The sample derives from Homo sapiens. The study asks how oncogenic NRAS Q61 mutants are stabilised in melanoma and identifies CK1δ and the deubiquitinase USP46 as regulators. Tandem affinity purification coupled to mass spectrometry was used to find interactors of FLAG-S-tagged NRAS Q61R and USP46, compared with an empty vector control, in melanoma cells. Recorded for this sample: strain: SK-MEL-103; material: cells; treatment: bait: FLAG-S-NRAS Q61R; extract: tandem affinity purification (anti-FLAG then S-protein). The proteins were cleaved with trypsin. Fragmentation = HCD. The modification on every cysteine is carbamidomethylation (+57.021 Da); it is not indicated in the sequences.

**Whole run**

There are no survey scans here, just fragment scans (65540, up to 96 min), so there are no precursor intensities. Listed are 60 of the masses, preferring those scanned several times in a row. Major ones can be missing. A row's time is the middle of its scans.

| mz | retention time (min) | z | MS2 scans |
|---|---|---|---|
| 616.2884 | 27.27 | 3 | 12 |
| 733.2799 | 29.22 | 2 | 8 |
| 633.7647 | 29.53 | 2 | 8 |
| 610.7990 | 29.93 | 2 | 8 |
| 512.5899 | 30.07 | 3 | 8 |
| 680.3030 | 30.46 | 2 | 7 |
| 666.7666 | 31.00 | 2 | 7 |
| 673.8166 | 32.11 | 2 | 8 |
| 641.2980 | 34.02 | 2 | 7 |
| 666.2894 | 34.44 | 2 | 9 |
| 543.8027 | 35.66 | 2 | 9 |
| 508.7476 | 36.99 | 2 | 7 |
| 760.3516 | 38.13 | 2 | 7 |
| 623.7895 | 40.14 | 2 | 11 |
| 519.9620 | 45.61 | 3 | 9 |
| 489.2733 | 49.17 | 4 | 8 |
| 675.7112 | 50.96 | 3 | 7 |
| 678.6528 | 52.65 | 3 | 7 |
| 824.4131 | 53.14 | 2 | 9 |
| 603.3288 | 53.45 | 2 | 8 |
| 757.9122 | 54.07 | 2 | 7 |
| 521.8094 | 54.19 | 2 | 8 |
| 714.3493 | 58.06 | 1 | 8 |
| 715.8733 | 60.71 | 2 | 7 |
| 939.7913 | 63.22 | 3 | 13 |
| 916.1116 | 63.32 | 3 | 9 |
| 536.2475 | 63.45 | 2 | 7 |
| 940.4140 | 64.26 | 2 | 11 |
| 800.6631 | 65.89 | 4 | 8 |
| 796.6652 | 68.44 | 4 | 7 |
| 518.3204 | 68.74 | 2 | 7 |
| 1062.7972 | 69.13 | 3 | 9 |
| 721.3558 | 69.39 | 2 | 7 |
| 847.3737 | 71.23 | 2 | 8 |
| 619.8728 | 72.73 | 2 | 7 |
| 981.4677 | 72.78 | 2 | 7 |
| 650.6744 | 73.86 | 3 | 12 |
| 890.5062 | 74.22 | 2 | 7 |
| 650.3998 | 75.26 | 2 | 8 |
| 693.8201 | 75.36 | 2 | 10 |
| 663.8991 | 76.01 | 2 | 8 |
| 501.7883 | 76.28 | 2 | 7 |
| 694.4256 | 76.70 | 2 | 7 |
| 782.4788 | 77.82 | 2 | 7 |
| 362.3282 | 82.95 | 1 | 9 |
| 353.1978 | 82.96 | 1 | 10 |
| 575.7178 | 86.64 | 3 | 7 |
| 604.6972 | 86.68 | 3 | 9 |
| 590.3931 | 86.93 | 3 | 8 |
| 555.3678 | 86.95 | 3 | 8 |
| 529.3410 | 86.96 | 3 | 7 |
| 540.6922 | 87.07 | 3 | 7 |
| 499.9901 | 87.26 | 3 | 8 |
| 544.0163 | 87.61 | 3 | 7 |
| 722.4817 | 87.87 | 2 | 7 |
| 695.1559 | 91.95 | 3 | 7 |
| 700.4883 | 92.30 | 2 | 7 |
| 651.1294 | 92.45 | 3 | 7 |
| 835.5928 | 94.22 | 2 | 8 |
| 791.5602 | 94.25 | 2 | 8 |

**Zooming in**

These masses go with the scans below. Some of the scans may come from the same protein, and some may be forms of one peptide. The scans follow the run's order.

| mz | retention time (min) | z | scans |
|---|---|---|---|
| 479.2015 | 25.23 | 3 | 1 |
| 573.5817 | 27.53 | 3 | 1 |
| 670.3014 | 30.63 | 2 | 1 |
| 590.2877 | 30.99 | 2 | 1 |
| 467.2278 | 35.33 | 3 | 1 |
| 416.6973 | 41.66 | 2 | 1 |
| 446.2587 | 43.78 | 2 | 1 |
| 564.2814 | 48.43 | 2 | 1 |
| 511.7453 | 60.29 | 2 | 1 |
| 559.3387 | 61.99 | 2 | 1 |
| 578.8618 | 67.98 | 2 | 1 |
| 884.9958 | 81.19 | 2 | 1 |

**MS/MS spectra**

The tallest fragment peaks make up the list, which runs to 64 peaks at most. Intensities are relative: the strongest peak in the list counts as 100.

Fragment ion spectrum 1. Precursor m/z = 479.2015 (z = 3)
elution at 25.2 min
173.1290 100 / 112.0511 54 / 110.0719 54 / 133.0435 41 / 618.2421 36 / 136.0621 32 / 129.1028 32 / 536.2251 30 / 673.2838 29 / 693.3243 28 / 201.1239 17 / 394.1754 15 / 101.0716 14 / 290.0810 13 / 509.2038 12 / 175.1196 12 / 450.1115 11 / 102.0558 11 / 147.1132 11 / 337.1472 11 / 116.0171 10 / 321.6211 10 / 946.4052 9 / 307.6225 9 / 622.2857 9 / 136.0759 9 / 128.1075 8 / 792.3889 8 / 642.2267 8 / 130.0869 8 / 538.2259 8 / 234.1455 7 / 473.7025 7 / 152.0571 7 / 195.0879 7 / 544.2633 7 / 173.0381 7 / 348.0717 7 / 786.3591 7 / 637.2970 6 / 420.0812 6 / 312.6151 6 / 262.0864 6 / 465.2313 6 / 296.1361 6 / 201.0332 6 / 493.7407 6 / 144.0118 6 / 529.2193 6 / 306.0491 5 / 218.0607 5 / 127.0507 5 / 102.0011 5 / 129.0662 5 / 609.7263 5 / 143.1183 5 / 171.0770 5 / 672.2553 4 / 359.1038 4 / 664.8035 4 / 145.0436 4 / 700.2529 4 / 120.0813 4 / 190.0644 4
Explained peaks: 175.1196 = y1 +R | 536.2251 = y5 | 673.2838 = y6 +H | 337.1472 = y6²⁺ | 786.3591 = y7 +L | 946.4052 = y8 +C | 473.7025 = y8²⁺ | 538.2259 = y9²⁺ +E | 618.2421 = y10²⁺ +C | 201.1239 = b2 +TV | 529.2193 = y9-H2O²⁺ | 609.7263 = y10-NH3²⁺ | 173.1290 = a2 | 450.1115 = CEC internal | 102.0558 = imm. E | 110.0719 = imm. H | 133.0435 = imm. C(cam)
Rank 1: TVCECLHGSGCR - secure

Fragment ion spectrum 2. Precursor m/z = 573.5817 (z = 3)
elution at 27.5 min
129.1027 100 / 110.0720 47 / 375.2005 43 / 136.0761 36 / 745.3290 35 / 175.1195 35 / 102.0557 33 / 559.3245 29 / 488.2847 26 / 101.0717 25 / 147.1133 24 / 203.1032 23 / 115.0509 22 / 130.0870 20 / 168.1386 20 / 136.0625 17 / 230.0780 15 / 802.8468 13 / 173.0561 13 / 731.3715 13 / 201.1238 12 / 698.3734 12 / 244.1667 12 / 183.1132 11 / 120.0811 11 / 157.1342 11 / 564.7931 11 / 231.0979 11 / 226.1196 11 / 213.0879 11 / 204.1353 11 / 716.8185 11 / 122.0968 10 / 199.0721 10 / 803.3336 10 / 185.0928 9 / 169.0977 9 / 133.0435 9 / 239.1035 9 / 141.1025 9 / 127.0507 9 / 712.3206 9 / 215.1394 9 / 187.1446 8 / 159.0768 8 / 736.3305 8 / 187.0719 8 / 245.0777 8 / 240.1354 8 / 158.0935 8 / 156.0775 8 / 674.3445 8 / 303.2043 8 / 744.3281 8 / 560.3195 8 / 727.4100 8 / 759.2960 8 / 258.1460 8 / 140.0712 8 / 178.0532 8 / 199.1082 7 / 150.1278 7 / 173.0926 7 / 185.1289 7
Explained peaks: 175.1195 = y1 +R | 375.2005 = y3 +AE | 488.2847 = y4 +L | 559.3245 = y5 +A | 674.3445 = y6 +D | 731.3715 = y7 +G | 716.8185 = y13²⁺ | 745.3290 = y14²⁺ +G | 802.8468 = y15²⁺ +D | 115.0509 = b2 +GG | 230.0780 = b3 +D | 158.0935 = y1-NH3 | 736.3305 = y14-H2O²⁺ | 102.0557 = imm. E
Rank 1: GGDGGERDEDGDALAER - secure

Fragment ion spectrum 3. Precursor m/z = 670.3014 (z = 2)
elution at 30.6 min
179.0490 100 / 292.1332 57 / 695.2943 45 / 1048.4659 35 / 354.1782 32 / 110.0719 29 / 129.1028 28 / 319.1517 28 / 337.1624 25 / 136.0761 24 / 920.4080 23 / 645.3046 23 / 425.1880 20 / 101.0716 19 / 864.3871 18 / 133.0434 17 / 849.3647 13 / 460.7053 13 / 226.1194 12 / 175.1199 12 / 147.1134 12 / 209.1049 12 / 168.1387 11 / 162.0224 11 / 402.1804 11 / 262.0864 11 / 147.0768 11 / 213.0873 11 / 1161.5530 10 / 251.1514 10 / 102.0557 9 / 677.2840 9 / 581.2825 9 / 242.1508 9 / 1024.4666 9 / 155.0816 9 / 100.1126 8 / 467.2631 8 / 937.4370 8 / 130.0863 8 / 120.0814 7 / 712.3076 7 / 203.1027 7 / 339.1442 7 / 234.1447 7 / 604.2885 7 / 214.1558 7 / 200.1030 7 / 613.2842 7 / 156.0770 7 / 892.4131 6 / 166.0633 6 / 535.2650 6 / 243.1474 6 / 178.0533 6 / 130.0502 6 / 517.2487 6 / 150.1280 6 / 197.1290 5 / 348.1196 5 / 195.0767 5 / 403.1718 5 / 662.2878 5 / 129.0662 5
Explained peaks: 179.0490 = y1 +C | 292.1332 = y2 +L | 645.3046 = y6 | 209.1049 = b2 +HA | 337.1624 = b3 +Q | 535.2650 = b5 +PT | 695.2943 = b6 +C | 849.3647 = b8 +PG | 425.1880 = b8²⁺ | 920.4080 = b9 +A | 460.7053 = b9²⁺ | 1048.4659 = b10 +Q | 1161.5530 = b11 +L | 581.2825 = b11²⁺ | 402.1804 = y3-H2O | 319.1517 = b3-H2O | 517.2487 = b5-H2O | 677.2840 = b6-H2O | 339.1442 = b6-H2O²⁺ | 892.4131 = a9 | 129.0662 = GA internal | 155.0816 = PG internal | 200.1030 = AQ internal | 214.1558 = QL-CO internal | 226.1194 = QP internal | 242.1508 = QL internal | 262.0864 = TC internal | 354.1782 = PGAQ internal | 467.2631 = PGAQL internal | 101.0716 = imm. Q | 110.0719 = imm. H | 133.0434 = imm. C(cam)
Rank 1: HAQPTCPGAQLC - secure

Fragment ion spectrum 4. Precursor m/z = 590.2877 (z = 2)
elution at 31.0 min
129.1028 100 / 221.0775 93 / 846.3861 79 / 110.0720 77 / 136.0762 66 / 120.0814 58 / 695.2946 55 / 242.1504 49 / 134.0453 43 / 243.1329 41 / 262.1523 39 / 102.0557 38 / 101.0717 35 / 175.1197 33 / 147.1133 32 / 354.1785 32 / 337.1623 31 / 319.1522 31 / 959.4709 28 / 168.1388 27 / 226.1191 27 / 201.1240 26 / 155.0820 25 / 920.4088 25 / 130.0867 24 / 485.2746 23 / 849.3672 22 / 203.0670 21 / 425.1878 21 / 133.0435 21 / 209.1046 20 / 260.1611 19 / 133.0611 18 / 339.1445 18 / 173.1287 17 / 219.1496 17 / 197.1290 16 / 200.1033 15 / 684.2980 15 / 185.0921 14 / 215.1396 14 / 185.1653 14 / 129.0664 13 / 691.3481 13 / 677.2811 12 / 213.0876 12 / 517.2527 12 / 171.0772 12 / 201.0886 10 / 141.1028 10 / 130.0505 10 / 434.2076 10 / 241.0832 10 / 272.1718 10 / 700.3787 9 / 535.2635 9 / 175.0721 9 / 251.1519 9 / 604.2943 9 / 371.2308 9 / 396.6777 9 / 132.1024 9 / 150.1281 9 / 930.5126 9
Relative to scan 3, this peptide measures about 160.03 Da lighter. Recurring here: scan 3's b2, b3, b5, b6, b8, b8²⁺ and b9. Moved by the same mass: that scan's y2 to 132.1024 (y1 here), y6 to 485.2746 (y5 here).
Explained peaks: 132.1024 = y1 +L | 260.1611 = y2 +Q | 485.2746 = y5 +PGA | 209.1046 = b2 +HA | 337.1623 = b3 +Q | 535.2635 = b5 +PT | 695.2946 = b6 +C | 396.6777 = b7²⁺ +P | 849.3672 = b8 +G | 425.1878 = b8²⁺ | 920.4088 = b9 +A | 242.1504 = y2-H2O | 243.1329 = y2-NH3 | 319.1522 = b3-H2O | 517.2527 = b5-H2O | 677.2811 = b6-H2O | 339.1445 = b6-H2O²⁺ | 226.1191 = PGA internal | 354.1785 = PGAQ internal | 101.0717 = imm. Q | 110.0720 = imm. H | 133.0435 = imm. C(cam)
Rank 1: HAQPTCPGAQL - secure

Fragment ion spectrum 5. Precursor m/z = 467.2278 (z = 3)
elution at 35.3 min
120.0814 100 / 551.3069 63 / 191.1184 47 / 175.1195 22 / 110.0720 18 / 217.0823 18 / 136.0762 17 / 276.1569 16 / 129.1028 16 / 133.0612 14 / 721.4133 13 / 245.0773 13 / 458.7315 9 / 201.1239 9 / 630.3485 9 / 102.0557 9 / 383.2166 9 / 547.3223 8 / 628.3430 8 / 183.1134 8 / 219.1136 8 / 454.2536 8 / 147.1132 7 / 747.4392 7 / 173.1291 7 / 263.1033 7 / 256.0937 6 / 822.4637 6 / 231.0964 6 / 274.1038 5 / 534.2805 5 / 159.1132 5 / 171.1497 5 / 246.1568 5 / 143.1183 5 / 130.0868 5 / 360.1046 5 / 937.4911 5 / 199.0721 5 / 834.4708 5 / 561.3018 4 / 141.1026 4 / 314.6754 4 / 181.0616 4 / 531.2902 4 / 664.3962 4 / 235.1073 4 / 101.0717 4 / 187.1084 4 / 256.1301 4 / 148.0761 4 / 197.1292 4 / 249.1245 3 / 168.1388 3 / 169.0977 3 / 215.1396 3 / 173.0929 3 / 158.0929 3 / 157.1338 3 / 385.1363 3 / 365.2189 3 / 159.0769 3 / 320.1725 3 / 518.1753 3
Explained peaks: 175.1195 = y1 +R | 246.1568 = y2 +A | 383.2166 = y3 +H | 454.2536 = y4 +A | 551.3069 = y5 +P | 276.1569 = y5²⁺ | 664.3962 = y6 +L | 721.4133 = y7 +G | 822.4637 = y8 +T | 937.4911 = y9 +D | 219.1136 = b2 +AF | 158.0929 = y1-NH3 | 534.2805 = y5-NH3 | 191.1184 = a2 | 141.1026 = PA-CO internal | 159.0769 = TG internal | 169.0977 = PA internal | 199.0721 = DT-H2O internal | 217.0823 = DT internal | 235.1073 = FD-CO internal | 245.0773 = DE internal | 256.0937 = DTG-H2O internal | 263.1033 = FD internal | 274.1038 = DTG internal | 360.1046 = DED internal | 102.0557 = imm. E | 110.0720 = imm. H | 120.0814 = imm. F
Rank 1: AFDEDTGLPAHAR - secure

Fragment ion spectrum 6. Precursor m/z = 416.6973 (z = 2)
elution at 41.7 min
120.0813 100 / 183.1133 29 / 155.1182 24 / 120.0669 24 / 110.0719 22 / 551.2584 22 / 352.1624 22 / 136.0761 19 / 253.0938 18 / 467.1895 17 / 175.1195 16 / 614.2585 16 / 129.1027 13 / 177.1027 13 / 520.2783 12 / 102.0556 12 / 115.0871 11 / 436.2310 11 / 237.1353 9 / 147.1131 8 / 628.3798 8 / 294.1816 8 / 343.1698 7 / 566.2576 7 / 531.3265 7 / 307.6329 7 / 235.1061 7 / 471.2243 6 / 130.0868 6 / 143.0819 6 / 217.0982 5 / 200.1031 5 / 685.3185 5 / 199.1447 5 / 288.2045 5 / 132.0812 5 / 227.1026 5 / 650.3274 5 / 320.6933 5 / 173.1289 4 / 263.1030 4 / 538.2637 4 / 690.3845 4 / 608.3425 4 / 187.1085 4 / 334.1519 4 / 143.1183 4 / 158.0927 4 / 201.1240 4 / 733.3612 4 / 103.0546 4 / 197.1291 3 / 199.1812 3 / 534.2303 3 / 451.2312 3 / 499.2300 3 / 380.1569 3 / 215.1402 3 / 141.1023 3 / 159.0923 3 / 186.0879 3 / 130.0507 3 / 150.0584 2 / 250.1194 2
Explained peaks: 120.0669 = y1 +T | 471.2243 = y4 +HDV | 685.3185 = y6 +DV | 263.1030 = b2 +FD | 499.2300 = b4 +VH | 250.1194 = b4²⁺ | 614.2585 = b5 +D | 307.6329 = b5²⁺ | 102.0556 = y1-H2O | 201.1240 = y2-H2O | 235.1061 = a2 | 352.1624 = DVH internal | 451.2312 = VHDV internal | 467.1895 = DVHD internal | 110.0719 = imm. H | 120.0813 = imm. F
Rank 1: FDVHDVT - secure

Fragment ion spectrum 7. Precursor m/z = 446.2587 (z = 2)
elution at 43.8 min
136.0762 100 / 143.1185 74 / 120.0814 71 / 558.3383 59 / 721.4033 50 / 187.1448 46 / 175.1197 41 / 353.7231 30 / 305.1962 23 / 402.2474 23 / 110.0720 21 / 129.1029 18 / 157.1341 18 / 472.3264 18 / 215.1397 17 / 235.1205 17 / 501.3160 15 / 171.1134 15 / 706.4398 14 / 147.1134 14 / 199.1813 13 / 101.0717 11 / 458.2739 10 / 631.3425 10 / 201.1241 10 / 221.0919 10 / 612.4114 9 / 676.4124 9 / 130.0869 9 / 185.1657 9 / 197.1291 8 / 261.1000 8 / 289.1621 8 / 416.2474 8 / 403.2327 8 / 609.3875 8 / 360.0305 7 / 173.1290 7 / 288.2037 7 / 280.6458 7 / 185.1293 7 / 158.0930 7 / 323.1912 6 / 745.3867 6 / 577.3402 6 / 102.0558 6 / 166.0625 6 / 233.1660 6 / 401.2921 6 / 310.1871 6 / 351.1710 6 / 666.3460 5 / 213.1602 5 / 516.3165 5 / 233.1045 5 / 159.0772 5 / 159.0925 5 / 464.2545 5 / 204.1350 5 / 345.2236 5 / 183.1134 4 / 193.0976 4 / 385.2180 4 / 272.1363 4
Explained peaks: 175.1197 = y1 +R | 289.1621 = y2 +N | 402.2474 = y3 +L | 501.3160 = y4 +V | 558.3383 = y5 +G | 721.4033 = y6 +Y | 171.1134 = b2 +GI | 158.0930 = y1-NH3 | 272.1363 = y2-NH3 | 385.2180 = y3-NH3 | 143.1185 = a2 | 185.1657 = VL-CO internal | 193.0976 = YG-CO internal | 213.1602 = VL internal | 221.0919 = YG internal | 136.0762 = imm. Y
Rank 1: GIYGVLNR - secure

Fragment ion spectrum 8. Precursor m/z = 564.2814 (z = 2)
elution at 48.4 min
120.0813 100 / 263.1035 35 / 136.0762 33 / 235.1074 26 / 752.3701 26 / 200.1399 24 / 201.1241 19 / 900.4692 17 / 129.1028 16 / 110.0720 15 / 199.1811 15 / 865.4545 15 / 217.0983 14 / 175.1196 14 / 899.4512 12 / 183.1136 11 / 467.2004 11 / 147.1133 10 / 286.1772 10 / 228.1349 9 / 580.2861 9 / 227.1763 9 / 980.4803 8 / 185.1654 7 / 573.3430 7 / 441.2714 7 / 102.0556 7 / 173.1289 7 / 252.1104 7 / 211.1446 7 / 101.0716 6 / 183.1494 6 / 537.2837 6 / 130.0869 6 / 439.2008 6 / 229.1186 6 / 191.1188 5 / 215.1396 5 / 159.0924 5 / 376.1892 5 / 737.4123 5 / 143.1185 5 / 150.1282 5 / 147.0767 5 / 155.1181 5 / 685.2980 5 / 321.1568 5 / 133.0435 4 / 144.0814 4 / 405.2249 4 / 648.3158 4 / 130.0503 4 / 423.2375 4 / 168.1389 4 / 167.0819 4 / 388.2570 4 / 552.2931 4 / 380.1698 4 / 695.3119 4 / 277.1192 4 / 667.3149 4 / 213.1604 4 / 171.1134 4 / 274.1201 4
Explained peaks: 286.1772 = y3 +PLG | 423.2375 = y4 +H | 537.2837 = y5 +N | 752.3701 = y7 +SQ | 865.4545 = y8 +L | 980.4803 = y9 +D | 263.1035 = b2 +FD | 376.1892 = b3 +L | 171.1134 = y2-H2O | 405.2249 = y4-H2O | 648.3158 = y6-NH3 | 235.1074 = a2 | 380.1698 = QNH internal | 467.2004 = SQNH internal | 101.0716 = imm. Q | 110.0720 = imm. H | 120.0813 = imm. F
Rank 1: FDLSQNHPLG - secure

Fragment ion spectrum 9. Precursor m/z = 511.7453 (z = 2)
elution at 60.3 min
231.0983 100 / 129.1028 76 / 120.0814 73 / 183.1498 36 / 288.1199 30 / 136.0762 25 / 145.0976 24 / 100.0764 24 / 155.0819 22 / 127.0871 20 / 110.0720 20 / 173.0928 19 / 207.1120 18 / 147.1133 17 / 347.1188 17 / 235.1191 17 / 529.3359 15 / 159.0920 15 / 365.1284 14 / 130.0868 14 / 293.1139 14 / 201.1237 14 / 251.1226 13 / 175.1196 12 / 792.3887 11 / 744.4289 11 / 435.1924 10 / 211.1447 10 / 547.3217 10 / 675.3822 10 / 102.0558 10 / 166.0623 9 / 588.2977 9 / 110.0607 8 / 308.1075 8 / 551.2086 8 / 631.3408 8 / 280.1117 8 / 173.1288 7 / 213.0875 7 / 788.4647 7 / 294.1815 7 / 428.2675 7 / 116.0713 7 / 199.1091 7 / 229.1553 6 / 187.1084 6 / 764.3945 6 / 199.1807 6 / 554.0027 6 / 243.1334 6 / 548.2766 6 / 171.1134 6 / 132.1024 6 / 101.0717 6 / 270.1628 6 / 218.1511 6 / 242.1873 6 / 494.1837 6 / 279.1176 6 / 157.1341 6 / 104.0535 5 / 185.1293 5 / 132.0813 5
Explained peaks: 231.0983 = y2 +PD | 288.1199 = y3 +G | 435.1924 = y4 +F | 242.1873 = b2 +KI | 428.2675 = b3 +W | 588.2977 = b4 +C | 792.3887 = b6 +FG | 213.0875 = y2-H2O | 764.3945 = a6 | 365.1284 = CFG internal | 494.1837 = WCF internal | 551.2086 = WCFG internal | 120.0814 = imm. F | 159.0920 = imm. W
Rank 1: KIWCFGPD - secure

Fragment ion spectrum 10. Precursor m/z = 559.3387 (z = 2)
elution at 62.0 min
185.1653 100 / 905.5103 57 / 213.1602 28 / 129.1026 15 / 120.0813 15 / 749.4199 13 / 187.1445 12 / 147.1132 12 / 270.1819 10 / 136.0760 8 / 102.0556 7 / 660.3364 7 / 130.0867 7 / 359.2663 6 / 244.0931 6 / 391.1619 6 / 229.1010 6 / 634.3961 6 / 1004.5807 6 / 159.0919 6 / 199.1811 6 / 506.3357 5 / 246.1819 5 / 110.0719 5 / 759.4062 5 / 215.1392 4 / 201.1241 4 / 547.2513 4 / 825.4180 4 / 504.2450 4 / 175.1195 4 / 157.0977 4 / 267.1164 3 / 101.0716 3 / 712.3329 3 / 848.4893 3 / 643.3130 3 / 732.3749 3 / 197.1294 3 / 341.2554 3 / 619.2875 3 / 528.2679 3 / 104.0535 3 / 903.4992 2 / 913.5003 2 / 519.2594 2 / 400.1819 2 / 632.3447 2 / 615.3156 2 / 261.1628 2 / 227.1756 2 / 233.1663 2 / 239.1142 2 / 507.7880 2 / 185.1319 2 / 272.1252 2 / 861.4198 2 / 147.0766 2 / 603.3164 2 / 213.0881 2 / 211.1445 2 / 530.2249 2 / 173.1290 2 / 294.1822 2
Explained peaks: 147.1132 = y1 +K | 246.1819 = y2 +V | 359.2663 = y3 +L | 506.3357 = y4 +F | 634.3961 = y5 +Q | 749.4199 = y6 +D | 848.4893 = y7 +V | 905.5103 = y8 +G | 1004.5807 = y9 +V | 213.1602 = b2 +LV | 270.1819 = b3 +G | 759.4062 = b7 | 129.1026 = y1-H2O | 130.0867 = y1-NH3 | 341.2554 = y3-H2O | 185.1653 = a2 | 157.0977 = VG internal | 233.1663 = FL-CO internal | 244.0931 = DQ internal | 261.1628 = FL internal | 272.1252 = GVD internal | 391.1619 = DQF internal | 400.1819 = GVDQ internal | 504.2450 = DQFL internal | 101.0716 = imm. Q | 120.0813 = imm. F
Rank 1: LVGVDQFLVK - secure

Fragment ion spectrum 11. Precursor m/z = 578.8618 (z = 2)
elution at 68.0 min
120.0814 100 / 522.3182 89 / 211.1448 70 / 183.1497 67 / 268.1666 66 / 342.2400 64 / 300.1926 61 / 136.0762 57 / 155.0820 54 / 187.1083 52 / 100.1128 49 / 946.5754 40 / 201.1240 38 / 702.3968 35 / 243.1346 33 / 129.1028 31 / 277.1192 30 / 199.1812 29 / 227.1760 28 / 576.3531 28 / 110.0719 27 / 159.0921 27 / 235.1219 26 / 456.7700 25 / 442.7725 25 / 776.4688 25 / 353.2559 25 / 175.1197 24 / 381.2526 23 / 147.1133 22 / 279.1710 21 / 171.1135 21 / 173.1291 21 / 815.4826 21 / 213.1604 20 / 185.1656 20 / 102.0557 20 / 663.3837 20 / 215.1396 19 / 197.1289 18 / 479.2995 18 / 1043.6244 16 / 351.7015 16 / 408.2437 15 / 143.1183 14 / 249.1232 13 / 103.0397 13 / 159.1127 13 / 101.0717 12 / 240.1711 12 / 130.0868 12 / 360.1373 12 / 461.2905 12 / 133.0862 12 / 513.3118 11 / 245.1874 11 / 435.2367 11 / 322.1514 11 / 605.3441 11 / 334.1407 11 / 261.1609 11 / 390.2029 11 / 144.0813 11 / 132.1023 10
Explained peaks: 132.1023 = y1 +L | 245.1874 = y2 +L | 342.2400 = y3 +P | 479.2995 = y4 +H | 576.3531 = y5 +P | 663.3837 = y6 +S | 776.4688 = y7 +L | 946.5754 = y9 +GL | 1043.6244 = y10 +P | 522.3182 = y10²⁺ | 211.1448 = b2 +IP | 268.1666 = b3 +G | 381.2526 = b4 +L | 815.4826 = b8 | 408.2437 = b8²⁺ | 456.7700 = b9²⁺ +P | 513.3118 = b10²⁺ +L | 227.1760 = y2-H2O | 461.2905 = y4-H2O | 183.1497 = a2 | 240.1711 = a3 | 353.2559 = a4 | 322.1514 = SPH internal | 435.2367 = LSPH internal | 110.0719 = imm. H
Rank 1: IPGLLSPHPLL - secure

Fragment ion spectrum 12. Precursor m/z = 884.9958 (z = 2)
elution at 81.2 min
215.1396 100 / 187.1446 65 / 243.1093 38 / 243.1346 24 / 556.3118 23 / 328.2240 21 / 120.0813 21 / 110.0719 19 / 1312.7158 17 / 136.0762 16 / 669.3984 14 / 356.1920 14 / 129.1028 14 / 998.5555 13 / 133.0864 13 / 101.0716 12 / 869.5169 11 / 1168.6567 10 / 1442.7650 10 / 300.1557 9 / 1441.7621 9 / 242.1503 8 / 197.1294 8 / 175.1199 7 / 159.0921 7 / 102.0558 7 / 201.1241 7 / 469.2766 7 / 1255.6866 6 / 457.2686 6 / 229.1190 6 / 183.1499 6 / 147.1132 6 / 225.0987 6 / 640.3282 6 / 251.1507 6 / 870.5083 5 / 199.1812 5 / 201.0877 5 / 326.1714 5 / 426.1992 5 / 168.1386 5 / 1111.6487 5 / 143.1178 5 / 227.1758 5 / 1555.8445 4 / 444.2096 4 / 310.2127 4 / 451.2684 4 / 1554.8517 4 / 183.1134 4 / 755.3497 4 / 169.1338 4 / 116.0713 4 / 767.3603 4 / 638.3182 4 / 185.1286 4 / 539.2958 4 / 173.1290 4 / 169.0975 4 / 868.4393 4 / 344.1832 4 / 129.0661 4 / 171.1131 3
Explained peaks: 243.1093 = y2 +HS | 356.1920 = y3 +I | 469.2766 = y4 +I | 556.3118 = y5 +S | 669.3984 = y6 +I | 869.5169 = y8 +SI | 998.5555 = y9 +E | 1111.6487 = y10 +L | 1168.6567 = y11 +G | 1255.6866 = y12 +S | 1312.7158 = y13 +G | 1441.7621 = y14 +E | 1554.8517 = y15 +L | 215.1396 = b2 +TL | 328.2240 = b3 +L | 457.2686 = b4 +E | 225.0987 = y2-H2O | 451.2684 = y4-H2O | 197.1294 = b2-H2O | 310.2127 = b3-H2O | 640.3282 = b7-H2O | 187.1446 = a2 | 143.1178 = GL-CO internal | 171.1131 = GL internal | 173.1290 = SI-CO internal | 183.1134 = SI-H2O internal | 199.1812 = LL-CO internal | 201.1241 = SI internal | 227.1758 = LL internal | 243.1346 = LE internal | 251.1507 = IH internal | 300.1557 = LEG internal | 102.0558 = imm. E | 110.0719 = imm. H | 1442.7650 = y14 isotope | 1555.8445 = y15 isotope
Rank 1: TLLEGSGLESIISIIHS - secure

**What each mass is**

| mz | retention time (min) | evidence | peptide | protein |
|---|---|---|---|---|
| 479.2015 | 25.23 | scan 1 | TVCECLHGSGCR | DSG2 |
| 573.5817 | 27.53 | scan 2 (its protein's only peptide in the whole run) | GGDGGERDEDGDALAER | FAM241A (rests on one peptide) |
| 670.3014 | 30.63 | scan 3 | HAQPTCPGAQLC | FASN |
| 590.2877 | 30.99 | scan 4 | HAQPTCPGAQL | FASN |
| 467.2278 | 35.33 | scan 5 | AFDEDTGLPAHAR | DSG2 |
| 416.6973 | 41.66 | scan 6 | FDVHDVT | EEF2 |
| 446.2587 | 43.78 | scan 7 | GIYGVLNR | EEF2 |
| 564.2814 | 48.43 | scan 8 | FDLSQNHPLG | FASN |
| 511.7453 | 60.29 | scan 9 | KIWCFGPD | EEF2 |
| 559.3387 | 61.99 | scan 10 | LVGVDQFLVK | EEF2 |
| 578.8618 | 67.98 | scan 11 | IPGLLSPHPLL | FASN |
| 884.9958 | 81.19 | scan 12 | TLLEGSGLESIISIIHS | FASN |

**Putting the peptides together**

- Scans 1 and 5: 2 peptides of Desmoglein-2 (DSG2, Q14126). These scans cover residues 415-427 and 589-600 of its 1118 residues.
- Scans 3, 4, 8, 11 and 12: 5 peptides of Fatty acid synthase (FASN, P49327). These scans cover residues 1256-1266, 1553-1564, 1772-1781 and 2483-2499 of its 2511 residues.
- Scans 6, 7, 9 and 10: 4 peptides of Elongation factor 2 (EEF2, P13639). These scans cover residues 472-481, 648-655, 702-708 and 758-765 of its 858 residues.